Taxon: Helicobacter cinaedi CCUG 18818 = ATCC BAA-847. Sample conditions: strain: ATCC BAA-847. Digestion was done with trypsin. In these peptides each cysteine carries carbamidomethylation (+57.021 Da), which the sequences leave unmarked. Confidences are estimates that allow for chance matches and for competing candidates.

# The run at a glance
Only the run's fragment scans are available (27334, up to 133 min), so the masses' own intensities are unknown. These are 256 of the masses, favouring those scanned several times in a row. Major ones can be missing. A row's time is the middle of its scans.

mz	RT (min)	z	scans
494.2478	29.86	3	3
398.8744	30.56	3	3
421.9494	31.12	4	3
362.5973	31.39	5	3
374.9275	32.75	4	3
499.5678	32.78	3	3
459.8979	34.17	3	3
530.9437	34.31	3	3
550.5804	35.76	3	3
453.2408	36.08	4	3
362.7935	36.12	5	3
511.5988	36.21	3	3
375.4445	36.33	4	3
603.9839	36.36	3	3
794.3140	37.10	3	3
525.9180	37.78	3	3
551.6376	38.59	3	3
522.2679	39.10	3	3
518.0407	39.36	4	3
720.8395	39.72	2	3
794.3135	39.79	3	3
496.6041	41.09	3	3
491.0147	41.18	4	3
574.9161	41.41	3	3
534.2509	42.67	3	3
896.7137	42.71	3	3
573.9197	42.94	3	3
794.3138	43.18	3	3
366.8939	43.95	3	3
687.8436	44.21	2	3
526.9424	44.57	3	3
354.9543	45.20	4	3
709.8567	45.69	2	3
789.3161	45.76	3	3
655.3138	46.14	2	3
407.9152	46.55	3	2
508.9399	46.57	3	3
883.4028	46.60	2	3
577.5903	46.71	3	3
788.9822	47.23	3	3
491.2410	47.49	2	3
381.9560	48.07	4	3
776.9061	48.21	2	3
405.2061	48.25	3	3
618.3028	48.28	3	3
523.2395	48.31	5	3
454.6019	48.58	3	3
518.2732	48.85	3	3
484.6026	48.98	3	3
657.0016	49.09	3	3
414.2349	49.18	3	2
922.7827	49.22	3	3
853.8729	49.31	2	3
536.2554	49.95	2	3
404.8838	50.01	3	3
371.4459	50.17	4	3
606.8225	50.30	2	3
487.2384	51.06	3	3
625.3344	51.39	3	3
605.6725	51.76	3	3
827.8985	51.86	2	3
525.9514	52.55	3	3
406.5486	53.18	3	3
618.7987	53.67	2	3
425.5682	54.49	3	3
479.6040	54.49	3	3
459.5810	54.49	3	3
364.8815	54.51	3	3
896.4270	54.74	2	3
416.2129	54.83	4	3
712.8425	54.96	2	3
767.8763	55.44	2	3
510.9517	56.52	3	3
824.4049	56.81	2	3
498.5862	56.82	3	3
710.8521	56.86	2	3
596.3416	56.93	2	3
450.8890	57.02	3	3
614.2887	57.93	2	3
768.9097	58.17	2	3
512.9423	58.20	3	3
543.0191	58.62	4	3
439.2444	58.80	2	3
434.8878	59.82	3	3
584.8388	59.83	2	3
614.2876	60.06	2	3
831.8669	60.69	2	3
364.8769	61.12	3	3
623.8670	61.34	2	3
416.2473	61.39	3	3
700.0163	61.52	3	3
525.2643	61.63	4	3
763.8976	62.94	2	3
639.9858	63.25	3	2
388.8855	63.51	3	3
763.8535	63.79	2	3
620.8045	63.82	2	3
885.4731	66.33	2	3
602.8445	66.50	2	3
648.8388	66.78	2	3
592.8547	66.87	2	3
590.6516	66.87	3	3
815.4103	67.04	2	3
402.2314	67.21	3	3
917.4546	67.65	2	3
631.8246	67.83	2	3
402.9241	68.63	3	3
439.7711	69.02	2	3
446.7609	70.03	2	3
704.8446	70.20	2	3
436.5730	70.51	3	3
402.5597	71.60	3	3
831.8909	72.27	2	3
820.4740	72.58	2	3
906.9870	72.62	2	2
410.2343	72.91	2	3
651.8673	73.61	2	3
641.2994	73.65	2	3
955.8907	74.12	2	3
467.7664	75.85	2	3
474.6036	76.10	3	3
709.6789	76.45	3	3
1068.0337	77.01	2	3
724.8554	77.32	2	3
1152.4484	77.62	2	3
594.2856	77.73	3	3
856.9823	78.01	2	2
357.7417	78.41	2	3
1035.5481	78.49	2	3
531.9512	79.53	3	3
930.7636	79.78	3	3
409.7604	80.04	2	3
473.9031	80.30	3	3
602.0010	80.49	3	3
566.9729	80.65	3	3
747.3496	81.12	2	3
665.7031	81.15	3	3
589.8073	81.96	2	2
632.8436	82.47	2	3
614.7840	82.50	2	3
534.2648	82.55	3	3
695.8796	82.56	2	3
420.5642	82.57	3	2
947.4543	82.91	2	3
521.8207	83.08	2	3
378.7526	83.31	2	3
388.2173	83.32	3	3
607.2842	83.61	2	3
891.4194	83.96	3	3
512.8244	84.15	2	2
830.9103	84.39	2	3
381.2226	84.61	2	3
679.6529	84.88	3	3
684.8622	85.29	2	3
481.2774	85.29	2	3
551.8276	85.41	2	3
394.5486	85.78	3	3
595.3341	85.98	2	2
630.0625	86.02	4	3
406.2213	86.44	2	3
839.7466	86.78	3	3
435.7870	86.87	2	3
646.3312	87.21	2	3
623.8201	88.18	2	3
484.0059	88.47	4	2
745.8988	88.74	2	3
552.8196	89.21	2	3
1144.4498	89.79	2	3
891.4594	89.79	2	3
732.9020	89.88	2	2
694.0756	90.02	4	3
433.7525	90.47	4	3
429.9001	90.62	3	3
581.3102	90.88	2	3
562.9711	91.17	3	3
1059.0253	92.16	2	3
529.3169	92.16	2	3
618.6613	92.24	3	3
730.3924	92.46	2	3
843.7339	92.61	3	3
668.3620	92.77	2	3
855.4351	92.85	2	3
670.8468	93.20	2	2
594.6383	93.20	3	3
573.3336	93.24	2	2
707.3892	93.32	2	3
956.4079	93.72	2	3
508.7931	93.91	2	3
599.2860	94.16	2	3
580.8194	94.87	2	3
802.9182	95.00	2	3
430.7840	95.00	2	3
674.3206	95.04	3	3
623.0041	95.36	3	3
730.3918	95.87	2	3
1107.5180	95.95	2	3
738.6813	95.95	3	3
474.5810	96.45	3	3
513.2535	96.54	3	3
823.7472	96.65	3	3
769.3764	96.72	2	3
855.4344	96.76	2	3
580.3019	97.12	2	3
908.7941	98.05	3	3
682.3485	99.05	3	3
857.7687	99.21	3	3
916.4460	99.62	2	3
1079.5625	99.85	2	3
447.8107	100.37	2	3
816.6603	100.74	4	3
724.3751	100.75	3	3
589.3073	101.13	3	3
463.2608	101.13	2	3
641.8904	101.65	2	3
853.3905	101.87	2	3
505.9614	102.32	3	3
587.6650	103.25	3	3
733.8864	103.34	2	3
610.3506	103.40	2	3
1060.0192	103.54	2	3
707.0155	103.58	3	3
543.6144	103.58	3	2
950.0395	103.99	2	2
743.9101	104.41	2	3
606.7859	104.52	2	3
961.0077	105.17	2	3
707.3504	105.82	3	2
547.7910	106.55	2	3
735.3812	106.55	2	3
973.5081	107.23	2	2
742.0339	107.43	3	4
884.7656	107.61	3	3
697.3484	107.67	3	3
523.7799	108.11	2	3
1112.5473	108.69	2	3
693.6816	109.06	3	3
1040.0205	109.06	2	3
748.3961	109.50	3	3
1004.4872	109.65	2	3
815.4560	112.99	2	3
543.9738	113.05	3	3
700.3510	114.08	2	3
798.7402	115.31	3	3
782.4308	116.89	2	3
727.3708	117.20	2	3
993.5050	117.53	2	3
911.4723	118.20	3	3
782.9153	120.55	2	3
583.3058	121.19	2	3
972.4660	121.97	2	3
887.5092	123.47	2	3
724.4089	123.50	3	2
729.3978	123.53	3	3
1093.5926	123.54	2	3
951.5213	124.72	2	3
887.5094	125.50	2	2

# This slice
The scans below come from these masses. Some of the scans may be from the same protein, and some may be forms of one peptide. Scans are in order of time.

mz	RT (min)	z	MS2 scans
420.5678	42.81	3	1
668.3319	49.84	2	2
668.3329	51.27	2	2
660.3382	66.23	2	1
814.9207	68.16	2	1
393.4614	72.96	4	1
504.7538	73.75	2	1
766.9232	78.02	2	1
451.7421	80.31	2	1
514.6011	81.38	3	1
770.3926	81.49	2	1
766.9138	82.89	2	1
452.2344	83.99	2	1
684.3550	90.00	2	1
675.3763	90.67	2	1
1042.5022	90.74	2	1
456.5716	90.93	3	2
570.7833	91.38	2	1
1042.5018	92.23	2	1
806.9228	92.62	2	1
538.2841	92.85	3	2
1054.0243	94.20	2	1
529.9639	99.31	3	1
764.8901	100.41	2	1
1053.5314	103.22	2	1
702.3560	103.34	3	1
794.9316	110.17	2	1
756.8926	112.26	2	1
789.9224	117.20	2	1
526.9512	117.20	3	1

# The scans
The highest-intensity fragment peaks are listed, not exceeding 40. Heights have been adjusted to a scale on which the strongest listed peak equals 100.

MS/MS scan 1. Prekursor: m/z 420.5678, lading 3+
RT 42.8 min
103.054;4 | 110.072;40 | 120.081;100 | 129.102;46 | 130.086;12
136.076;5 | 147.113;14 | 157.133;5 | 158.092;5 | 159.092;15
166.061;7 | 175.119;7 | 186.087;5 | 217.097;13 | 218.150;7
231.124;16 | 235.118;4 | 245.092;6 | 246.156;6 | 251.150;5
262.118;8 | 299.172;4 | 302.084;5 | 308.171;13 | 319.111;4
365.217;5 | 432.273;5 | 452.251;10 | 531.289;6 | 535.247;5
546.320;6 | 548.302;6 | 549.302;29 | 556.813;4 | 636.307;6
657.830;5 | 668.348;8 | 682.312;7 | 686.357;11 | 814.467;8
Peak annotations: y1 at 147.113; y2 at 218.150; y3 at 365.217; y4 at 452.251; y5 at 549.302; y6 at 686.357; y10 2+ at 556.813; b2 at 262.118; y1-H2O at 129.102; y1-NH3 at 130.086; y5-H2O at 531.289; y6-H2O at 668.348; y10-NH3 2+ at 548.302; b2-NH3 at 245.092; internal NA-CO at 158.092; internal NA at 186.087; internal HP at 235.118; internal NAI at 299.172; immonium H at 110.072; immonium F at 120.081
ID: FNAIKHPSFAK
Estimated confidence: 99%

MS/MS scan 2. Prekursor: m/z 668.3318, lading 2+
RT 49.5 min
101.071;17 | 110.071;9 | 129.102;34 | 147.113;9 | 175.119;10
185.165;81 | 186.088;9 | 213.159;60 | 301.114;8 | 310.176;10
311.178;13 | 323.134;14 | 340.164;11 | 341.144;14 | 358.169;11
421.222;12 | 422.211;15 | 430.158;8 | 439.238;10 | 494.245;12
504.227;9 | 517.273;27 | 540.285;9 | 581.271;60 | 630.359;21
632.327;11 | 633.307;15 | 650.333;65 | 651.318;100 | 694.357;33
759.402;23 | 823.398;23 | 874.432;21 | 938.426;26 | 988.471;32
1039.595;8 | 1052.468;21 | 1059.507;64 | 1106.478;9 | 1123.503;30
Peak annotations: y1 at 175.119; y5 at 581.271; y6 at 694.357; y7 at 823.398; y8 at 938.426; y9 at 1052.468; y10 at 1123.503; b2 at 213.159; y5-CH4SO at 517.273; y6-CH4SO at 630.359; y7-CH4SO at 759.402; y8-CH4SO at 874.432; y9-CH4SO at 988.471; y10-CH4SO at 1059.507; y10-NH3 at 1106.478; a2 at 185.165; internal AND at 301.114; internal ANDE at 430.158
ID: VLANDEISTM(+15.99)AR
Estimated confidence: 99%

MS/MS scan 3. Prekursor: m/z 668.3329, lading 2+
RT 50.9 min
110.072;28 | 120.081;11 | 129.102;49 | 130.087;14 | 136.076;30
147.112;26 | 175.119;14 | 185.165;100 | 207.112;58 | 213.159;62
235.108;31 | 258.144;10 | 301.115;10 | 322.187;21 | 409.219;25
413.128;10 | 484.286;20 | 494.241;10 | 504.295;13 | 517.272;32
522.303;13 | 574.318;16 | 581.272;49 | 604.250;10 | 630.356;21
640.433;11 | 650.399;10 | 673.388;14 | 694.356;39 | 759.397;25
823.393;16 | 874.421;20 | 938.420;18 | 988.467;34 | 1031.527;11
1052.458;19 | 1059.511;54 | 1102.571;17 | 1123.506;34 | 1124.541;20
The same precursor as scan 2. Recurring here: scan 2's b2, y1, y5, y6, y7, y8, y9 and y10.
Peak annotations: y1 at 175.119; y4 at 494.241; y5 at 581.272; y6 at 694.356; y7 at 823.393; y8 at 938.420; y9 at 1052.458; y10 at 1123.506; b2 at 213.159; y5-CH4SO at 517.272; y6-CH4SO at 630.356; y7-CH4SO at 759.397; y8-CH4SO at 874.421; y9-CH4SO at 988.467; y10-CH4SO at 1059.511; a2 at 185.165; internal AND at 301.115
ID: VLANDEISTM(+15.99)AR
Estimated confidence: 99%

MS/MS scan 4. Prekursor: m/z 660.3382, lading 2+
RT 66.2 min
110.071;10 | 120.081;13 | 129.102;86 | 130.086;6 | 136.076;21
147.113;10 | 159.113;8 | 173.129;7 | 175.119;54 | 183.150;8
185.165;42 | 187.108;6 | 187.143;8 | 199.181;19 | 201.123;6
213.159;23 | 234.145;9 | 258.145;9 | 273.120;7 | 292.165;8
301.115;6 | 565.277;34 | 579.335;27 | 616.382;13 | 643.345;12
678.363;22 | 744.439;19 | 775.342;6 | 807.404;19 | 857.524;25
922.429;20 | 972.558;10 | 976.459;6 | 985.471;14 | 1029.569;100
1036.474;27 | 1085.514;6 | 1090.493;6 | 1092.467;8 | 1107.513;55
Relative to scan 2, this peptide measures about 15.99 Da lighter. Recurring here: that scan's b2 and y1. Moved by the same mass: scan 2's y5 to 565.277, y6 to 678.363, y7 to 807.404, y8 to 922.429, y9 to 1036.474.
Peak annotations: y1 at 175.119; y5 at 565.277; y6 at 678.363; y7 at 807.404; y8 at 922.429; y9 at 1036.474; y10 at 1107.513; b2 at 213.159; y10-NH3 at 1090.493; a2 at 185.165; internal AND at 301.115
ID: VLANDEISTMAR
Estimated confidence: 99%
Looks chimeric with: YKGDIQSLIQR (2+, m/z 660.87): b2 at 292.165; y5 at 616.382; y6 at 744.439; y7 at 857.524; y9 at 1029.569

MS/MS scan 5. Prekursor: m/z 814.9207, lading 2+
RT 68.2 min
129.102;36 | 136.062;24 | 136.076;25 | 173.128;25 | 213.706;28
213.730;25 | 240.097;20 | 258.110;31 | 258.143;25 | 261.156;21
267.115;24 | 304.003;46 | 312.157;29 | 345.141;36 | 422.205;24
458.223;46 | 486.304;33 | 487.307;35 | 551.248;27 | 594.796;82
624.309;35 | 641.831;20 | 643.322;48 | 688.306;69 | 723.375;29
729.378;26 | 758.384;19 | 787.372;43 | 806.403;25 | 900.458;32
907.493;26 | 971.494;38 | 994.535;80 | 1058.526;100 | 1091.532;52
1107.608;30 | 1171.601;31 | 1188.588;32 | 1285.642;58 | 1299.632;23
Peak annotations: y3 at 422.205; y4 at 551.248; y5 at 688.306; y6 at 787.372; y7 at 900.458; y8 at 971.494; y9 at 1058.526; y10 at 1171.601; b4 at 458.223; b7 at 729.378; y1-H2O at 129.102; y2-NH3 at 258.143; y5-CH4SO at 624.309; y6-CH4SO at 723.375; y8-CH4SO at 907.493; y9-CH4SO at 994.535; y10-CH4SO at 1107.608; y11-NH3 2+ at 641.831; b3-H2O at 312.157; a2 at 173.128; p-NH3 2+ at 806.403; internal SEQ at 345.141
ID: ISEQLSALVHEM(+15.99)QK
Estimated confidence: 99%

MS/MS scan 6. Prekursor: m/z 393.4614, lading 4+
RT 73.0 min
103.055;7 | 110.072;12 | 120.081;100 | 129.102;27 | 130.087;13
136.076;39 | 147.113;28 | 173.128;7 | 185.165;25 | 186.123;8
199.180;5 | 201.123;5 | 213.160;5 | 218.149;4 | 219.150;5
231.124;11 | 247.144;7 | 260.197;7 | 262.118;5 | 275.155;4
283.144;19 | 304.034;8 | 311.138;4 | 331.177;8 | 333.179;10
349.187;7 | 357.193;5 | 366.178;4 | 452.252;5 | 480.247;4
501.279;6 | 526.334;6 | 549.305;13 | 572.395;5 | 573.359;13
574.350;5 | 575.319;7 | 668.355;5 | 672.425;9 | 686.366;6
Peak annotations: y1 at 147.113; y2 at 218.149; y4 at 452.252; y5 at 549.305; y5 2+ at 275.155; y6 at 686.366; b2 at 311.138; y1-H2O at 129.102; y1-NH3 at 130.087; y2-NH3 at 201.123; y6-H2O at 668.355; a2 at 283.144; internal FN at 262.118; immonium H at 110.072; immonium F at 120.081; immonium Y at 136.076
ID: FYFNAIKHPSFAK selected as M+1
Estimated confidence: 99%

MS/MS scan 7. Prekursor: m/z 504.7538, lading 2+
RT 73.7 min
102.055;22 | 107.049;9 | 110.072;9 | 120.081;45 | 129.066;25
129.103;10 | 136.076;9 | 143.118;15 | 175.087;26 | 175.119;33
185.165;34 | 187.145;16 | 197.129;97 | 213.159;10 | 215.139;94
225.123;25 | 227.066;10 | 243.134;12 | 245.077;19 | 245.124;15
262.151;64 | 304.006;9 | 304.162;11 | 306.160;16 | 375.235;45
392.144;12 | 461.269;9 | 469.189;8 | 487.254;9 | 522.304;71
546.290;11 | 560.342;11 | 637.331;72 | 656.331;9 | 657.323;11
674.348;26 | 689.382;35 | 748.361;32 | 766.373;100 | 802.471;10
Peak annotations: y1 at 175.119; y2 at 262.151; y3 at 375.235; y4 at 522.304; y5 at 637.331; y6 at 766.373; b2 at 243.134; y2-NH3 at 245.124; y6-H2O at 748.361; b2-H2O at 225.123; b4-H2O at 469.189; a1 at 102.055; a2 at 215.139; internal ED-H2O at 227.066; internal ED at 245.077; internal EDF at 392.144; immonium F at 120.081
ID: EIEDFISR
Estimated confidence: 99%

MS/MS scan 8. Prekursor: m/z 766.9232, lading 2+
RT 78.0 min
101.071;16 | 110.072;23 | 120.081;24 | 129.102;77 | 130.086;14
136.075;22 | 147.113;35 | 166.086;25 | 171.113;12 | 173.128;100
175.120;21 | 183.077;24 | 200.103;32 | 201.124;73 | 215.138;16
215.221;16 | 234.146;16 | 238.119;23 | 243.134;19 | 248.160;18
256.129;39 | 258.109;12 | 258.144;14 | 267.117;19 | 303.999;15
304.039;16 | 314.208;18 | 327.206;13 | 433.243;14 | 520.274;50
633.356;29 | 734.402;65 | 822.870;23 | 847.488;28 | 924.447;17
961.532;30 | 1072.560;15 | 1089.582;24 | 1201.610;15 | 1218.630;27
Peak annotations: y1 at 147.113; y2 at 248.160; y4 at 433.243; y5 at 520.274; y6 at 633.356; y7 at 734.402; y8 at 847.488; y9 at 961.532; y10 at 1089.582; y11 at 1218.630; b2 at 201.124; b3 at 314.208; y1-H2O at 129.102; y1-NH3 at 130.086; y10-NH3 at 1072.560; y11-NH3 at 1201.610; a2 at 173.128; internal IT at 215.138; internal IE at 243.134; internal EQ at 258.109; immonium Q at 101.071
ID: SIIEQNITLSNATK selected as M+1
Estimated confidence: 99%

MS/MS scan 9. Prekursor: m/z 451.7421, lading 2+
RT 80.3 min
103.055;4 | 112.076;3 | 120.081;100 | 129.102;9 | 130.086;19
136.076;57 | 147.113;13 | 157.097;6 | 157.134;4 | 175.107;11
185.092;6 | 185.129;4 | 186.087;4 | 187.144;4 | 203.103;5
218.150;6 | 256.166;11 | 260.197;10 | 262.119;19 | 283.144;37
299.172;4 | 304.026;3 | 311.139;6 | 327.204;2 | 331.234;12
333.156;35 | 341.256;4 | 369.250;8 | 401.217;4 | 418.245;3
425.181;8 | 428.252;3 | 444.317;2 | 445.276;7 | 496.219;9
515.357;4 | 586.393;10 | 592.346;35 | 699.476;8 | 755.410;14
Peak annotations: y1 at 147.113; y2 at 260.197; y3 at 331.234; y4 at 445.276; y5 at 592.346; y6 at 755.410; b2 at 311.139; y1-H2O at 129.102; y1-NH3 at 130.086; y4-NH3 at 428.252; a2 at 283.144; internal AI-CO at 157.134; internal AI at 185.129; internal NA at 186.087; internal FN at 262.119; internal NAI at 299.172; internal FNA at 333.156; internal YFN at 425.181; internal YFNA at 496.219; immonium F at 120.081; immonium Y at 136.076
ID: FYFNAIK
Estimated confidence: 99%
Looks chimeric with: TTLAALIAK (2+, m/z 451.29): b2 at 203.103; y2 at 218.150; y4 at 444.317; y5 at 515.357; y6 at 586.393; y7 at 699.476

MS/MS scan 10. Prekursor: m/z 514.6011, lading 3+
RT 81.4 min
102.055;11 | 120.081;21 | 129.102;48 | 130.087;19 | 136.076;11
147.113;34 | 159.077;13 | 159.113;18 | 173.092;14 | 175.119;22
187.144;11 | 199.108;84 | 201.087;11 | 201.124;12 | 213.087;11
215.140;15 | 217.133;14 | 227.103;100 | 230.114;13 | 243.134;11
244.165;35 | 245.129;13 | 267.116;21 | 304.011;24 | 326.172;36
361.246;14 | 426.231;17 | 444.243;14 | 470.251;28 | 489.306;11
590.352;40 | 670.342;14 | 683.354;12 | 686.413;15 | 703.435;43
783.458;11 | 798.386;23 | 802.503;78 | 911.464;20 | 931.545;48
Peak annotations: y1 at 175.119; y4 at 470.251; y6 at 683.354; y7 at 798.386; y8 at 911.464; y12 2+ at 670.342; b2 at 201.087; a1 at 102.055; a2 at 173.092
ID: EALESVLDNVGHTR selected as M+2
Estimated confidence: 80%
Next best: other (20%)

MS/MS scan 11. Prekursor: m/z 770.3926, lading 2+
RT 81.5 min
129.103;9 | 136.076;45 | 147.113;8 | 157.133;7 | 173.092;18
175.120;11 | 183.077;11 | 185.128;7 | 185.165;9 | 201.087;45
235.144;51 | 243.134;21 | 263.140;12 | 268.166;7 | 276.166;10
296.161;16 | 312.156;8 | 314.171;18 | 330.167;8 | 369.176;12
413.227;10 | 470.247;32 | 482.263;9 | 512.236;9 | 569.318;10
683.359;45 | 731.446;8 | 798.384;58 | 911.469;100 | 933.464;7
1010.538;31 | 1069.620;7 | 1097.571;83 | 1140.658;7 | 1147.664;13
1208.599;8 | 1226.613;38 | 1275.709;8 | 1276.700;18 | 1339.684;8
Peak annotations: y1 at 175.120; y2 at 276.166; y3 at 413.227; y4 at 470.247; y5 at 569.318; y6 at 683.359; y7 at 798.384; y8 at 911.469; y9 at 1010.538; y10 at 1097.571; y11 at 1226.613; b2 at 201.087; b3 at 314.171; y11-H2O at 1208.599; b2-H2O at 183.077; b3-H2O at 296.161; b5-H2O at 512.236; a2 at 173.092; internal AL-CO at 157.133; internal AL at 185.128; internal LE at 243.134; internal LES-H2O at 312.156; internal LES at 330.167
ID: EALESVLDNVGHTR
Estimated confidence: 99%

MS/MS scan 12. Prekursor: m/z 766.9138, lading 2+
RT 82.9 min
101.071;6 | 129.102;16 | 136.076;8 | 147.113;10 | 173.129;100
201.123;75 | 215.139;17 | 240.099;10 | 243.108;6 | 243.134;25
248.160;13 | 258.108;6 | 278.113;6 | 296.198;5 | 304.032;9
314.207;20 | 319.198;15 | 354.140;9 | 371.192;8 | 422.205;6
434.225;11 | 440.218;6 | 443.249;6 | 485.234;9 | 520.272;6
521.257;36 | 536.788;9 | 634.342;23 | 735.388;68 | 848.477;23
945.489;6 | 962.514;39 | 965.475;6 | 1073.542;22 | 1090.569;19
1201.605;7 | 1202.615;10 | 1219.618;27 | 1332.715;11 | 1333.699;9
Peak annotations: y1 at 147.113; y2 at 248.160; y3 at 319.198; y4 at 434.225; y5 at 521.257; y6 at 634.342; y7 at 735.388; y8 at 848.477; y9 at 962.514; y10 at 1090.569; y11 at 1219.618; b2 at 201.123; b3 at 314.207; b4 at 443.249; y1-H2O at 129.102; y9-NH3 at 945.489; y10-NH3 at 1073.542; y10-H2O 2+ at 536.788; y11-H2O at 1201.605; b3-H2O at 296.198; a2 at 173.129; internal IT at 215.139; internal EQ-H2O at 240.099; internal QN at 243.108; internal IE at 243.134; internal EQ at 258.108; internal IEQ at 371.192; internal IEQN at 485.234; immonium Q at 101.071; y11-H2O iso1 at 1202.615
ID: SIIEQNITLSN(+0.98)ATK
Estimated confidence: 99%

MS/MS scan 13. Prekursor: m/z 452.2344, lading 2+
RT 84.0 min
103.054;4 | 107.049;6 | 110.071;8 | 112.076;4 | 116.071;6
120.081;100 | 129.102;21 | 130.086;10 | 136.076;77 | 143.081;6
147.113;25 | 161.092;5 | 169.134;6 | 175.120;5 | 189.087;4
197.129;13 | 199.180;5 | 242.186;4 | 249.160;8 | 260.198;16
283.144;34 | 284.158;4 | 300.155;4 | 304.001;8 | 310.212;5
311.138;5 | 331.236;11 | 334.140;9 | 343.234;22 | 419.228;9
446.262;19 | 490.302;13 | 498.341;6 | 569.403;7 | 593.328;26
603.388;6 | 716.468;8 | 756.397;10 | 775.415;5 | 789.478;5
Peak annotations: y1 at 147.113; y2 at 260.198; y3 at 331.236; y4 at 446.262; y5 at 593.328; y6 at 756.397; b2 at 311.138; y1-H2O at 129.102; y1-NH3 at 130.086; y2-H2O at 242.186; a2 at 283.144; internal DAL at 300.155; internal FDA at 334.140; immonium F at 120.081; immonium Y at 136.076
ID: FYFDALK
Estimated confidence: 55%
Next best: FYFN(+0.98)AIK (35%)
The evidence is split between these peptides.

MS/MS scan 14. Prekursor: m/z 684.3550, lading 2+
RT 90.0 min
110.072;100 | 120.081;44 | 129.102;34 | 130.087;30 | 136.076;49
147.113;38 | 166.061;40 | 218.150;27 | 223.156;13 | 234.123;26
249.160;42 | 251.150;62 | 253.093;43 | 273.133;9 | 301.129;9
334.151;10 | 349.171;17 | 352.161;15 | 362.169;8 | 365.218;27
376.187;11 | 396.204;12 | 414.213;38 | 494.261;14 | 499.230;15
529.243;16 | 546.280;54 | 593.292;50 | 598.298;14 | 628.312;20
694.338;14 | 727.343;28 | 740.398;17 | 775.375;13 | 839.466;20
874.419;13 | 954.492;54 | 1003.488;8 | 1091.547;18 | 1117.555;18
Peak annotations: y1 at 147.113; y2 at 218.150; y3 at 365.218; y4 at 494.261; y6 at 740.398; y7 at 839.466; y8 at 954.492; y9 at 1091.547; y9 2+ at 546.280; b3 at 414.213; b4 at 529.243; b5 at 628.312; b6 at 775.375; b8 at 1003.488; y1-H2O at 129.102; y1-NH3 at 130.087; b3-H2O at 396.204; a2 at 249.160; internal IH-CO at 223.156; internal IH at 251.150; internal HD at 253.093; internal HDV at 352.161; internal DVF at 362.169; internal FVE at 376.187; internal HDVF at 499.230; immonium H at 110.072; immonium F at 120.081; immonium Y at 136.076
ID: YIHDVFVEFAK
Estimated confidence: 99%

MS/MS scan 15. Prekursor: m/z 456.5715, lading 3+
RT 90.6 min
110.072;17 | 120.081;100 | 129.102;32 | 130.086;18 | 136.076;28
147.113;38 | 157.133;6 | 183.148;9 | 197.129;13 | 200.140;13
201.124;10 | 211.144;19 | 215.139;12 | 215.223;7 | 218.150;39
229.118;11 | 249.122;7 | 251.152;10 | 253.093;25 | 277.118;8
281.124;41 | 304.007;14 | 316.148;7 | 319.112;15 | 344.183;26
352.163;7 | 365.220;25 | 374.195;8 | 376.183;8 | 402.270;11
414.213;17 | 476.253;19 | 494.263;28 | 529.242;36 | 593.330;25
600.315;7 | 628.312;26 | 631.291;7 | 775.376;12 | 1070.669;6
Same neutral mass as scan 14, at another charge. Recurring here: that scan's b3, b4, b5, b6, y1, y2, y3 and y4.
Peak annotations: y1 at 147.113; y2 at 218.150; y3 at 365.220; y4 at 494.263; y5 at 593.330; b3 at 414.213; b4 at 529.242; b5 at 628.312; b6 at 775.376; y1-H2O at 129.102; y1-NH3 at 130.086; y2-H2O at 200.140; y2-NH3 at 201.124; y4-H2O at 476.253; a5 at 600.315; internal VE at 229.118; internal EF-CO at 249.122; internal IH at 251.152; internal HD at 253.093; internal EF at 277.118; internal HDV at 352.163; immonium H at 110.072; immonium F at 120.081; immonium Y at 136.076
ID: YIHDVFVEFAK
Estimated confidence: 99%

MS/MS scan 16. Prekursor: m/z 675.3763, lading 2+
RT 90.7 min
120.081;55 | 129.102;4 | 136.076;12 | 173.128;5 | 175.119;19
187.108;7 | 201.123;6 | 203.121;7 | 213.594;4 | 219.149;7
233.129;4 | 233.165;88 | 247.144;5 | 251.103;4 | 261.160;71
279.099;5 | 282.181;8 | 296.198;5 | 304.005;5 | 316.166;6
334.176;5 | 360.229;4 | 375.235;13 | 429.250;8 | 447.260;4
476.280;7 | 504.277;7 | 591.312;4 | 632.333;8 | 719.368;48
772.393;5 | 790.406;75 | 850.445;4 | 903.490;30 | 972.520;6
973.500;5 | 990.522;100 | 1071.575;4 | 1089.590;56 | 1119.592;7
Peak annotations: y1 at 175.119; y3 at 375.235; y4 at 504.277; y5 at 632.333; y6 at 719.368; y7 at 790.406; y8 at 903.490; y9 at 990.522; y10 at 1089.590; b2 at 261.160; b3 at 360.229; b4 at 447.260; y7-H2O at 772.393; y9-NH3 at 973.500; y10-H2O at 1071.575; b4-H2O at 429.250; a2 at 233.165; internal SL-CO at 173.128; internal VS at 187.108; internal SL at 201.123; internal FV-CO at 219.149; internal FV at 247.144; internal FVS-H2O at 316.166; internal FVS at 334.176; immonium F at 120.081
ID: LFVSLASQESIR
Estimated confidence: 99%

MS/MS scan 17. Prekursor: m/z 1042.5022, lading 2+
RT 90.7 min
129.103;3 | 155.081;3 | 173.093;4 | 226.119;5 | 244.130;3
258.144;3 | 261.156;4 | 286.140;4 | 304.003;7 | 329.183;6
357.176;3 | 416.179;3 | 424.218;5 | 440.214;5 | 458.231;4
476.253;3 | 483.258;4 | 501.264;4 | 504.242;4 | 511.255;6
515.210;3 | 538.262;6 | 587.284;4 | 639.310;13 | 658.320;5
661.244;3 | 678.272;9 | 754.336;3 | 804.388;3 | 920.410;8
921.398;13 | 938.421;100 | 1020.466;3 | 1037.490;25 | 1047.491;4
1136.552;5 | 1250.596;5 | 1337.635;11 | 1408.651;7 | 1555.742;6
Peak annotations: y2 at 261.156; y3 at 424.218; y4 at 538.262; y5 at 639.310; y6 at 754.336; y8 at 938.421; y9 at 1037.490; y10 at 1136.552; y11 at 1250.596; y12 at 1337.635; y14 at 1555.742; b2 at 173.093; b3 at 244.130; b5 at 416.179; y1-H2O at 129.103; y8-H2O at 920.410; y8-NH3 at 921.398; y9-NH3 at 1020.466; b2-H2O at 155.081; b3-H2O at 226.119; b6-H2O at 511.255; b7-H2O at 658.320; internal N(+0.98)GI at 286.140; internal AN(+0.98)GI at 357.176; internal PSDTN at 515.210; internal PSDTNY at 678.272
ID: ATAN(+0.98)GIFASNVVPSDTNYNK
Estimated confidence: 98%

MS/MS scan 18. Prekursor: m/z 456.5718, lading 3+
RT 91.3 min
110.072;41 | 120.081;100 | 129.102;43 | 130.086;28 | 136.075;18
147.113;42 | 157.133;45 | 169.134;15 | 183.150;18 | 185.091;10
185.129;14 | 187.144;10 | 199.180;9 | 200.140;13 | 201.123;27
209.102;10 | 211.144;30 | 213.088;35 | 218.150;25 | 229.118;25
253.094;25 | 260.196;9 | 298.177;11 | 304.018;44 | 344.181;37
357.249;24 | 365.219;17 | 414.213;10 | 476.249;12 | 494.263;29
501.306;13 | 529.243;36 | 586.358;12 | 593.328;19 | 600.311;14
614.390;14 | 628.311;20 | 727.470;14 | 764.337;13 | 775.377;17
Same precursor as scan 15. Shared peaks include scan 15's b4, b5, b6, y1, y2, y3, y4 and y5.
Peak annotations: y1 at 147.113; y2 at 218.150; y3 at 365.219; y4 at 494.263; y5 at 593.328; b3 at 414.213; b4 at 529.243; b5 at 628.311; b6 at 775.377; y1-H2O at 129.102; y1-NH3 at 130.086; y2-H2O at 200.140; y2-NH3 at 201.123; y4-H2O at 476.249; a5 at 600.311; internal VE at 229.118; internal HD at 253.094; immonium H at 110.072; immonium F at 120.081; immonium Y at 136.075
ID: YIHDVFVEFAK
Estimated confidence: 99%

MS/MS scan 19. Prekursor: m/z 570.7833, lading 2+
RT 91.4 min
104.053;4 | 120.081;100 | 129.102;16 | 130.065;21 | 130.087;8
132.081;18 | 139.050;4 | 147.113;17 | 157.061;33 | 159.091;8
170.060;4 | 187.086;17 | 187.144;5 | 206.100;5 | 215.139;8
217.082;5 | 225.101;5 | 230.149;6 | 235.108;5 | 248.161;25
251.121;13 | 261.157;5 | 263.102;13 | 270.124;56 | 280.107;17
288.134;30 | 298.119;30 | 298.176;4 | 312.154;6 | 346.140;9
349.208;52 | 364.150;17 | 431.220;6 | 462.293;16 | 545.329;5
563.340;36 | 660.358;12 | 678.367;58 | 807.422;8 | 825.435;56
Peak annotations: y1 at 147.113; y2 at 248.161; y3 at 349.208; y4 at 462.293; y5 at 563.340; y6 at 678.367; y7 at 825.435; y1-H2O at 129.102; y1-NH3 at 130.087; y2-H2O at 230.149; y5-H2O at 545.329; y6-H2O at 660.358; y7-H2O at 807.422; b2-H2O at 298.119; a2 at 288.134; internal TI-CO at 187.144; internal TI at 215.139; internal DT at 217.082; internal FD-CO at 235.108; internal FD at 263.102; internal FDT-H2O at 346.140; internal FDT at 364.150; immonium F at 120.081; immonium W at 159.091
ID: EWFDTITTK
Estimated confidence: 99%

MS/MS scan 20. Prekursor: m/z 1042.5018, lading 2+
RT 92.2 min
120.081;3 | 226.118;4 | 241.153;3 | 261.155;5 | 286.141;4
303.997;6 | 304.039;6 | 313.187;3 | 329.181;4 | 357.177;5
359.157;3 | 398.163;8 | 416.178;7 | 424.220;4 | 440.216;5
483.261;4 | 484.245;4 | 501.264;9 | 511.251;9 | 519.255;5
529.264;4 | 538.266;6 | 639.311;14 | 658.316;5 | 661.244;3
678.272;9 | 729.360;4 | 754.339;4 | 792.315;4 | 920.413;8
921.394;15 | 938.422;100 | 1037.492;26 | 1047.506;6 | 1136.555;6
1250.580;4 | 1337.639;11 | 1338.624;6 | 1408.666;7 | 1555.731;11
Same precursor as scan 17. Shared peaks include that scan's y4, y5, y6, y8, y9, y10, y12 and y14.
Peak annotations: y2 at 261.155; y3 at 424.220; y4 at 538.266; y5 at 639.311; y6 at 754.339; y8 at 938.422; y9 at 1037.492; y10 at 1136.555; y12 at 1337.639; y13 at 1408.666; y14 at 1555.731; b4 at 359.157; b5 at 416.178; b6 at 529.264; b11 at 1047.506; y8-H2O at 920.413; y8-NH3 at 921.394; b3-H2O at 226.118; b5-H2O at 398.163; b6-H2O at 511.251; b7-H2O at 658.316; b8-H2O at 729.360; a6 at 501.264; internal N(+0.98)GI at 286.141; internal NVV at 313.187; internal AN(+0.98)GI at 357.177; internal PSDTNY at 678.272; immonium F at 120.081
ID: ATAN(+0.98)GIFASNVVPSDTNYNK
Estimated confidence: 98%

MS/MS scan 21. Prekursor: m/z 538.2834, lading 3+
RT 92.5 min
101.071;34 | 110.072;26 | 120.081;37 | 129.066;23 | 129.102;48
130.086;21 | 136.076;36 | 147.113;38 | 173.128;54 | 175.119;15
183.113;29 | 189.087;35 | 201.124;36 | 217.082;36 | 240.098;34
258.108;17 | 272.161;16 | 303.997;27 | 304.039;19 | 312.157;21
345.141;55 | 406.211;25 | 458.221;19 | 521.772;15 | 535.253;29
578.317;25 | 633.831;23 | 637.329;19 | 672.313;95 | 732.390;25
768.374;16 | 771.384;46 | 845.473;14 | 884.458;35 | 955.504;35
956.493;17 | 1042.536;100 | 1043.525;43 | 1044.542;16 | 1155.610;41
Compared with scan 5, this peptide measures about 16.00 Da lighter. Recurring here: scan 5's b4. Shifted by that mass: that scan's y3 to 406.211, y4 to 535.253, y5 to 672.313, y6 to 771.384, y7 to 884.458.
Peak annotations: y1 at 147.113; y3 at 406.211; y4 at 535.253; y5 at 672.313; y6 at 771.384; y7 at 884.458; y8 at 955.504; y9 at 1042.536; y9 2+ at 521.772; y10 at 1155.610; y10 2+ at 578.317; b2 at 201.124; b4 at 458.221; y1-H2O at 129.102; y1-NH3 at 130.086; y11-NH3 2+ at 633.831; b2-H2O at 183.113; b3-H2O at 312.157; a2 at 173.128; internal SE-CO at 189.087; internal SE at 217.082; internal EQ-H2O at 240.098; internal EQ at 258.108; internal LSA at 272.161; internal SEQ at 345.141; immonium Q at 101.071; immonium H at 110.072
ID: ISEQLSALVHEMQK
Estimated confidence: 99%

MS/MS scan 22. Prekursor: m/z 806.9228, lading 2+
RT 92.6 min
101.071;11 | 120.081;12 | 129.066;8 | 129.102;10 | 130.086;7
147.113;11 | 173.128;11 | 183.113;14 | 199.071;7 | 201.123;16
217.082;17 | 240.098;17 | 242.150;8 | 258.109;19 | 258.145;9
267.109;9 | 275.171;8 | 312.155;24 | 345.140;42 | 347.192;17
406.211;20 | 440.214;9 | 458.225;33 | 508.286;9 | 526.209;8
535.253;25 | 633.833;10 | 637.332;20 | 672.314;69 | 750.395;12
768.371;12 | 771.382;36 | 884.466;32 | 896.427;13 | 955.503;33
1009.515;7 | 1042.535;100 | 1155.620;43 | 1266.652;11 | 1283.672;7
Same neutral mass as scan 21, at another charge and at about the same time. Shared peaks include that scan's y3, y4, y5, y6, y7, y8, y9 and y10.
Peak annotations: y1 at 147.113; y2 at 275.171; y3 at 406.211; y4 at 535.253; y5 at 672.314; y6 at 771.382; y7 at 884.466; y8 at 955.503; y9 at 1042.535; y10 at 1155.620; y11 at 1283.672; b2 at 201.123; b4 at 458.225; y1-H2O at 129.102; y1-NH3 at 130.086; y2-NH3 at 258.145; y11-NH3 at 1266.652; y11-NH3 2+ at 633.833; b2-H2O at 183.113; b3-H2O at 312.155; b4-H2O at 440.214; a2 at 173.128; internal SE-H2O at 199.071; internal SE at 217.082; internal EQ-H2O at 240.098; internal QL at 242.150; internal EQ at 258.109; internal HE at 267.109; internal SEQ at 345.140; internal HEMQ at 526.209; immonium Q at 101.071
ID: ISEQLSALVHEMQK
Estimated confidence: 99%

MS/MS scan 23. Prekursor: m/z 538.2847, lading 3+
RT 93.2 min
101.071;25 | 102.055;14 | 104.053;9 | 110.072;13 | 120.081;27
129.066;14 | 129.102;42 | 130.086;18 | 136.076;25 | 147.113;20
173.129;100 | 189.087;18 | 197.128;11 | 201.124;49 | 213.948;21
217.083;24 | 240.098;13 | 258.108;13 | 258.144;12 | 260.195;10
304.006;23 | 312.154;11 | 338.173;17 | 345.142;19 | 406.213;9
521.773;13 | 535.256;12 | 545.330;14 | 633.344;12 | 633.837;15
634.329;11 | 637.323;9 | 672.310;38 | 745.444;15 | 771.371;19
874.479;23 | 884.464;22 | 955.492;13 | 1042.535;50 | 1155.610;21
Same neutral mass as scan 22, at another charge. The peaks in common include scan 22's y3, y4, y5, y6, y7, y8, y9 and y10.
Peak annotations: y1 at 147.113; y3 at 406.213; y4 at 535.256; y5 at 672.310; y6 at 771.371; y7 at 884.464; y8 at 955.492; y9 at 1042.535; y9 2+ at 521.773; y10 at 1155.610; b2 at 201.124; y1-H2O at 129.102; y1-NH3 at 130.086; y2-NH3 at 258.144; y11-H2O 2+ at 633.344; y11-NH3 2+ at 633.837; b3-H2O at 312.154; a2 at 173.129; internal SE-CO at 189.087; internal SE at 217.083; internal EQ-H2O at 240.098; internal EQ at 258.108; internal SEQ at 345.142; immonium Q at 101.071; immonium E at 102.055; immonium M at 104.053; immonium H at 110.072
ID: ISEQLSALVHEMQK
Estimated confidence: 99%

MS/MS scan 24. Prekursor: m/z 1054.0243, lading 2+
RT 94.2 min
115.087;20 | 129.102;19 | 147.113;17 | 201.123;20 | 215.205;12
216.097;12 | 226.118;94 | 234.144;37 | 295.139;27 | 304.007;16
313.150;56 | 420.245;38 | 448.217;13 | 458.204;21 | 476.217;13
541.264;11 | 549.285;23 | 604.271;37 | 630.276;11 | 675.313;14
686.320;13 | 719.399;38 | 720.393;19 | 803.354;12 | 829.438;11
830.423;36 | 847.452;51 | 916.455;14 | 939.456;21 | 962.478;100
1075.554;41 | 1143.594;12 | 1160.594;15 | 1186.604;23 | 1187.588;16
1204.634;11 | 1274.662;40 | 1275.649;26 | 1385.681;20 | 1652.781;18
Peak annotations: y1 at 147.113; y2 at 234.144; y4 at 420.245; y5 at 549.285; y7 at 719.399; y8 at 847.452; y9 at 962.478; y10 at 1075.554; y12 at 1274.662; y15 at 1652.781; y17 2+ at 939.456; b5 at 541.264; y1-H2O at 129.102; y8-H2O at 829.438; y8-NH3 at 830.423; y11-NH3 at 1186.604; y13-NH3 at 1385.681; b6-H2O at 686.320; a2 at 201.123; internal QS at 216.097; internal PQ at 226.118; internal PQS-H2O at 295.139; internal PQS at 313.150; internal PQSY at 476.217; internal PQSYQ at 604.271; internal PQSYQA at 675.313
ID: DLPQSYQAQLN(+0.98)QGLESVSK selected as M+1
Estimated confidence: 90%

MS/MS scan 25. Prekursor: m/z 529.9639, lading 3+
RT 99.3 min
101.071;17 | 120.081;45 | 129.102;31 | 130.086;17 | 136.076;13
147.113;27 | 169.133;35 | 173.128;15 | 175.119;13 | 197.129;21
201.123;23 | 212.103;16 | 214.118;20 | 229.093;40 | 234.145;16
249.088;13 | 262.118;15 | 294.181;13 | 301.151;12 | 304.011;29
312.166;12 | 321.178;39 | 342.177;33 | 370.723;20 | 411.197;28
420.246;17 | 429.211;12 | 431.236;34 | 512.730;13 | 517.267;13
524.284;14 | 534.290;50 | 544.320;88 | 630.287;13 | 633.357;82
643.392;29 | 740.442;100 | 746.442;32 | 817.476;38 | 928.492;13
Peak annotations: y1 at 147.113; y2 at 234.145; y3 at 321.178; y4 at 420.246; y5 at 534.290; y6 at 633.357; y7 at 746.442; y8 at 817.476; b2 at 229.093; b3 at 342.177; b4 at 429.211; y1-H2O at 129.102; y1-NH3 at 130.086; y5-NH3 at 517.267; b4-H2O at 411.197; p-NH3 3+ at 524.284; internal LS-CO at 173.128; internal LS at 201.123; internal VN at 214.118; internal TQA at 301.151; immonium Q at 101.071
ID: NNLSITQALVNVSSK
Estimated confidence: 99%

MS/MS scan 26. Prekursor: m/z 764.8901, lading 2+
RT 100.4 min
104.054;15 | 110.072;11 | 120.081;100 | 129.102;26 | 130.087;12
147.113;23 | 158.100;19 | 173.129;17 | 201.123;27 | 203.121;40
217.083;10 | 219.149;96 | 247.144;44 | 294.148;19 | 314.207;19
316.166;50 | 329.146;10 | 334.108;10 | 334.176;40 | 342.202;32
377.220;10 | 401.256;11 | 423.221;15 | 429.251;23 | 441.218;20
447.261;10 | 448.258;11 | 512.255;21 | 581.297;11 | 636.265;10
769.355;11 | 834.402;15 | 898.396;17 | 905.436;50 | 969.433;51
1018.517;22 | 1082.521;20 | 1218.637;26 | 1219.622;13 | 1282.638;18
Peak annotations: y1 at 147.113; y2 at 294.148; y3 at 441.218; y4 at 512.255; y6 at 769.355; y7 at 898.396; y8 at 969.433; y9 at 1082.521; y11 at 1282.638; b2 at 247.144; b3 at 334.176; b4 at 447.261; y1-H2O at 129.102; y1-NH3 at 130.087; y3-CH4SO at 377.220; y4-CH4SO at 448.258; y7-CH4SO at 834.402; y8-CH4SO at 905.436; y9-CH4SO at 1018.517; y11-CH4SO at 1218.637; b3-H2O at 316.166; b4-H2O at 429.251; a2 at 219.149; internal SL-CO at 173.129; internal SL at 201.123; internal SLI at 314.207; internal AEQ at 329.146; immonium M at 104.054; immonium F at 120.081
ID: FVSLIAEQEAFM(+15.99)K
Estimated confidence: 99%

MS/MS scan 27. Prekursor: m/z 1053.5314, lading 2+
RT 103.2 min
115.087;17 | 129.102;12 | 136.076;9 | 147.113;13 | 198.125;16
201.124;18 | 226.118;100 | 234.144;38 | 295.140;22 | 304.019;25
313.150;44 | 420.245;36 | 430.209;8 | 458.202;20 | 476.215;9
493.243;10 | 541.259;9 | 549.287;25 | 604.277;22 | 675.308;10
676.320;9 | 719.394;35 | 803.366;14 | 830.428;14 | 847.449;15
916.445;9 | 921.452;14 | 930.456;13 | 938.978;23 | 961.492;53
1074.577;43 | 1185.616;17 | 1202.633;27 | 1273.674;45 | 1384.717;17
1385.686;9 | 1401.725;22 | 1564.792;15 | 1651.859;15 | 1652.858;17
Peak annotations: y1 at 147.113; y2 at 234.144; y4 at 420.245; y5 at 549.287; y7 at 719.394; y8 at 847.449; y9 at 961.492; y10 at 1074.577; y11 at 1202.633; y12 at 1273.674; y13 at 1401.725; y14 at 1564.792; y17 2+ at 938.978; b5 at 541.259; y1-H2O at 129.102; y8-NH3 at 830.428; y11-NH3 at 1185.616; y13-NH3 at 1384.717; y17-NH3 2+ at 930.456; a2 at 201.124; internal PQ-CO at 198.125; internal PQ at 226.118; internal PQS-H2O at 295.140; internal PQS at 313.150; internal PQSY at 476.215; internal PQSYQA at 675.308; immonium Y at 136.076
ID: DLPQSYQAQLNQGLESVSK selected as M+1
Estimated confidence: 99%

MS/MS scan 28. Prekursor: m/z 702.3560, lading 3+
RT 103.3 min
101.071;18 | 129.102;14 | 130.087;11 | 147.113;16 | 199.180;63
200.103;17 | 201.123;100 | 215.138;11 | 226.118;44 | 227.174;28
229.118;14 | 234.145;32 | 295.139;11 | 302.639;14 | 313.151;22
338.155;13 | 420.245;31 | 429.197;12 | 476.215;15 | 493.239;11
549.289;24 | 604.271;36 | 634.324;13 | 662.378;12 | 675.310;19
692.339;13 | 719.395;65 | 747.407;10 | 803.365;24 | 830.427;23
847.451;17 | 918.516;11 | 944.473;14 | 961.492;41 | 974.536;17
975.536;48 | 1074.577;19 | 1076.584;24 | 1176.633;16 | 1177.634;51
Peak annotations: y1 at 147.113; y2 at 234.145; y4 at 420.245; y5 at 549.289; y6 at 662.378; y7 at 719.395; y8 at 847.451; y9 at 961.492; y10 at 1074.577; b2 at 229.118; y1-H2O at 129.102; y1-NH3 at 130.087; y8-NH3 at 830.427; y9-NH3 at 944.473; a2 at 201.123; internal QA at 200.103; internal PQ at 226.118; internal PQS-H2O at 295.139; internal PQS at 313.151; internal PQSY at 476.215; internal PQSYQ at 604.271; internal PQSYQA at 675.310; immonium Q at 101.071
ID: DLPQSYQAQLNQGLESVSK
Estimated confidence: 99%

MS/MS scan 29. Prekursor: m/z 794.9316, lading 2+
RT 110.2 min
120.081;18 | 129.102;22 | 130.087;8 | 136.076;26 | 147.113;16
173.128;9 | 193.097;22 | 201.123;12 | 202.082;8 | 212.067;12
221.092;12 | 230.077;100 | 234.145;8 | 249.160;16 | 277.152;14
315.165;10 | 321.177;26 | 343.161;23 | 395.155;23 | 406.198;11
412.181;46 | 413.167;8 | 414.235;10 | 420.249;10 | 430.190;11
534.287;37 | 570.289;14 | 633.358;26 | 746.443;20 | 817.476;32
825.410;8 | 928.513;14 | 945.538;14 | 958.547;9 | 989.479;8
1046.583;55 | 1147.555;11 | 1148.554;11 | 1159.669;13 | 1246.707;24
Compared with scan 25, this peptide measures about 0.98 Da heavier. Recurring here: scan 25's y1, y2, y3, y4, y5, y6, y7 and y8. Moved by the same mass: scan 25's b2 to 230.077, b3 to 343.161, b4 to 430.190.
Peak annotations: y1 at 147.113; y2 at 234.145; y3 at 321.177; y4 at 420.249; y5 at 534.287; y6 at 633.358; y7 at 746.443; y8 at 817.476; y9 at 945.538; y10 at 1046.583; y11 at 1159.669; y12 at 1246.707; b2 at 230.077; b3 at 343.161; b4 at 430.190; y1-H2O at 129.102; y1-NH3 at 130.087; y9-NH3 at 928.513; b2-H2O at 212.067; b4-H2O at 412.181; b4-NH3 at 413.167; b8-H2O at 825.410; a2 at 202.082; a3 at 315.165; internal LS-CO at 173.128; internal LS at 201.123; internal ITQA at 414.235
ID: NN(+0.98)LSITQALVNVSSK
Estimated confidence: 55%
Next best: N(+0.98)NLSITQALVNVSSK (45%)
Localization is not certain.

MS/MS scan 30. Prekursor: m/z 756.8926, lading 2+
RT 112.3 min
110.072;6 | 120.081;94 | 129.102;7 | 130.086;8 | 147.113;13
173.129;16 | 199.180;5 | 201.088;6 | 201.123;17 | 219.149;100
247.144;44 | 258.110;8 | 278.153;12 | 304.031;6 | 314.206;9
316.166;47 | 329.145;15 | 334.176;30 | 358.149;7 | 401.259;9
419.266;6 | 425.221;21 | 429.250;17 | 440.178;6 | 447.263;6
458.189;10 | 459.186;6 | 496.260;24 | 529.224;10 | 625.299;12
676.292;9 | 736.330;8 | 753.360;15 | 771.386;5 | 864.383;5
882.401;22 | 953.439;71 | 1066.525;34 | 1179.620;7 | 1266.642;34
Against scan 26, this peptide measures about 15.99 Da lighter. Recurring here: scan 26's b2, b3, b4 and y1. Moved by the same mass: that scan's y2 to 278.153, y3 to 425.221, y4 to 496.260, y6 to 753.360, y7 to 882.401.
Peak annotations: y1 at 147.113; y2 at 278.153; y3 at 425.221; y4 at 496.260; y5 at 625.299; y6 at 753.360; y7 at 882.401; y8 at 953.439; y9 at 1066.525; y10 at 1179.620; y11 at 1266.642; b2 at 247.144; b3 at 334.176; b4 at 447.263; y1-H2O at 129.102; y1-NH3 at 130.086; y6-NH3 at 736.330; y7-H2O at 864.383; b3-H2O at 316.166; b4-H2O at 429.250; a2 at 219.149; a4 at 419.266; internal SL-CO at 173.129; internal AE at 201.088; internal SL at 201.123; internal EQ at 258.110; internal SLI at 314.206; internal AEQ at 329.145; internal AEQE at 458.189; immonium F at 120.081
ID: FVSLIAEQEAFMK
Estimated confidence: 99%

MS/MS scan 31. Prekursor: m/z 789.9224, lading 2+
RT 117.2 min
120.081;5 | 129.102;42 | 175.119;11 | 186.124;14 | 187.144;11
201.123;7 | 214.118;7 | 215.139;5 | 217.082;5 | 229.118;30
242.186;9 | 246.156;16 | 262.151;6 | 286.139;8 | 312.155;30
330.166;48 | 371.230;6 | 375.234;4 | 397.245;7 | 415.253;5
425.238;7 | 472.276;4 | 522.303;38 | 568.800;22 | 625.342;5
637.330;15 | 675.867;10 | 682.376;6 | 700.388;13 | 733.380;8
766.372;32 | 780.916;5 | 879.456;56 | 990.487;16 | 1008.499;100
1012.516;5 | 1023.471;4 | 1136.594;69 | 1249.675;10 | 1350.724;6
Compared with scan 7, the neutral mass is about 570.34 Da heavier. Recurring here: scan 7's y1, y2, y3, y4, y5 and y6.
Peak annotations: y1 at 175.119; y2 at 262.151; y3 at 375.234; y4 at 522.303; y5 at 637.330; y6 at 766.372; y7 at 879.456; y8 at 1008.499; y9 at 1136.594; y9 2+ at 568.800; y10 at 1249.675; y10 2+ at 625.342; y11 at 1350.724; y11 2+ at 675.867; y12 2+ at 733.380; b2 at 229.118; b3 at 330.166; b6 at 700.388; y8-H2O at 990.487; b3-H2O at 312.155; b4-H2O at 425.238; b6-H2O at 682.376; a2 at 201.123; p-H2O 2+ at 780.916; internal TL-CO at 187.144; internal TL at 215.139; internal DT at 217.082; internal LK at 242.186; internal LKE at 371.230; internal TLKE at 472.276; immonium F at 120.081
ID: IDTLKEIEDFISR
Estimated confidence: 99%

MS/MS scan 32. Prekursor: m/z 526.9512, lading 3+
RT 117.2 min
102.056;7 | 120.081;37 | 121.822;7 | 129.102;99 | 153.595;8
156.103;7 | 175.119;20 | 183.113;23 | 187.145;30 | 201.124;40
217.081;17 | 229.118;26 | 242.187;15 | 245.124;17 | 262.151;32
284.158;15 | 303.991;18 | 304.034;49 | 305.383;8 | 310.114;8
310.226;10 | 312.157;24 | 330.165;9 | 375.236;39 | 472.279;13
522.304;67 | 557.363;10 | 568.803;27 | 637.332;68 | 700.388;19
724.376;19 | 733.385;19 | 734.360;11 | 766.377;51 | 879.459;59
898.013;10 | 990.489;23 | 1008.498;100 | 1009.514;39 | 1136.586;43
Same neutral mass as scan 31, at another charge and at about the same time. Recurring here: that scan's y4, y5, y6, y7, y8, y9, y9 2+ and y12 2+.
Peak annotations: y1 at 175.119; y2 at 262.151; y3 at 375.236; y4 at 522.304; y5 at 637.332; y6 at 766.377; y7 at 879.459; y8 at 1008.498; y9 at 1136.586; y9 2+ at 568.803; y12 2+ at 733.385; b2 at 229.118; b3 at 330.165; b6 at 700.388; y2-NH3 at 245.124; y8-H2O at 990.489; y12-H2O 2+ at 724.376; b3-H2O at 312.157; a2 at 201.124; internal DT at 217.081; internal LK at 242.187; internal TLKE at 472.279; immonium E at 102.056; immonium F at 120.081
ID: IDTLKEIEDFISR
Estimated confidence: 99%

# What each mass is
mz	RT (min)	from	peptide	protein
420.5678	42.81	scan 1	FNAIKHPSFAK	Methyl-accepting chemotaxis protein (A0AAI8MPP3)
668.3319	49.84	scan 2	VLANDEISTM(+15.99)AR	Methyl-accepting chemotaxis protein (A0AAI8MPP3)
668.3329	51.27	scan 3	VLANDEISTM(+15.99)AR	Methyl-accepting chemotaxis protein (A0AAI8MPP3)
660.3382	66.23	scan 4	VLANDEISTMAR	Methyl-accepting chemotaxis protein (A0AAI8MPP3)
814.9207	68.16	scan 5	ISEQLSALVHEM(+15.99)QK	Methyl-accepting chemotaxis protein (A0AAI8MPP3)
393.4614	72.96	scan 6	FYFNAIKHPSFAK selected as M+1	Methyl-accepting chemotaxis protein (A0AAI8MPP3)
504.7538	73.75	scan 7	EIEDFISR	Methyl-accepting chemotaxis protein (A0AAI8MPP3)
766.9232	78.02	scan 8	SIIEQNITLSNATK selected as M+1	Methyl-accepting chemotaxis protein (A0AAI8MPP3)
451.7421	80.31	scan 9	FYFNAIK	Methyl-accepting chemotaxis protein (A0AAI8MPP3)
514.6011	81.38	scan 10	EALESVLDNVGHTR selected as M+2 (uncertain)	Methyl-accepting chemotaxis protein (A0AAI8MPP3), if the peptide is right
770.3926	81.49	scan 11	EALESVLDNVGHTR	Methyl-accepting chemotaxis protein (A0AAI8MPP3)
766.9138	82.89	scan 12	SIIEQNITLSN(+0.98)ATK	Methyl-accepting chemotaxis protein (A0AAI8MPP3)
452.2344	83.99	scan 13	FYFDALK (uncertain)	-
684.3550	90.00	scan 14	YIHDVFVEFAK	Methyl-accepting chemotaxis protein (A0AAI8MPP3)
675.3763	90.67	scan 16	LFVSLASQESIR	Methyl-accepting chemotaxis protein (A0AAI8MPP3)
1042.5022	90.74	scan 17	ATAN(+0.98)GIFASNVVPSDTNYNK	Methyl-accepting chemotaxis protein (A0AAI8MPP3)
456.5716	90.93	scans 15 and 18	YIHDVFVEFAK	Methyl-accepting chemotaxis protein (A0AAI8MPP3)
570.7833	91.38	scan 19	EWFDTITTK	Methyl-accepting chemotaxis protein (A0AAI8MPP3)
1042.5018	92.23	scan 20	ATAN(+0.98)GIFASNVVPSDTNYNK	Methyl-accepting chemotaxis protein (A0AAI8MPP3)
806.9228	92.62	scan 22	ISEQLSALVHEMQK	Methyl-accepting chemotaxis protein (A0AAI8MPP3)
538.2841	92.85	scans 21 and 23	ISEQLSALVHEMQK	Methyl-accepting chemotaxis protein (A0AAI8MPP3)
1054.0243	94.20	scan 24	DLPQSYQAQLN(+0.98)QGLESVSK selected as M+1	Methyl-accepting chemotaxis protein (A0AAI8MPP3)
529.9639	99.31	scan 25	NNLSITQALVNVSSK	Methyl-accepting chemotaxis protein (A0AAI8MPP3)
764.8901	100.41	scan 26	FVSLIAEQEAFM(+15.99)K	Methyl-accepting chemotaxis protein (A0AAI8MPP3)
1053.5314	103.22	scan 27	DLPQSYQAQLNQGLESVSK selected as M+1	Methyl-accepting chemotaxis protein (A0AAI8MPP3)
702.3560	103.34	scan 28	DLPQSYQAQLNQGLESVSK	Methyl-accepting chemotaxis protein (A0AAI8MPP3)
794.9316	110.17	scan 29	NN(+0.98)LSITQALVNVSSK (site uncertain)	Methyl-accepting chemotaxis protein (A0AAI8MPP3)
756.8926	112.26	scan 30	FVSLIAEQEAFMK	Methyl-accepting chemotaxis protein (A0AAI8MPP3)
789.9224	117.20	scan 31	IDTLKEIEDFISR	Methyl-accepting chemotaxis protein (A0AAI8MPP3)
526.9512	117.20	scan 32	IDTLKEIEDFISR	Methyl-accepting chemotaxis protein (A0AAI8MPP3)

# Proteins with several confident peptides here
- Scans 1, 2, 3, 4, 5, 6, 7, 8, 9, 11, 12, 14, 15, 16, 17, 18, 19, 20, 21, 22, 23, 24, 25, 26, 27, 28, 29, 30, 31 and 32: 16 peptides of Methyl-accepting chemotaxis protein (HCBAA847_2185, A0AAI8MPP3). These scans cover residues 52-65, 108-126, 197-254, 277-298, 366-377, 385-395, 399-413 and 437-464 of its 668 residues. Scan 10 may belong here too.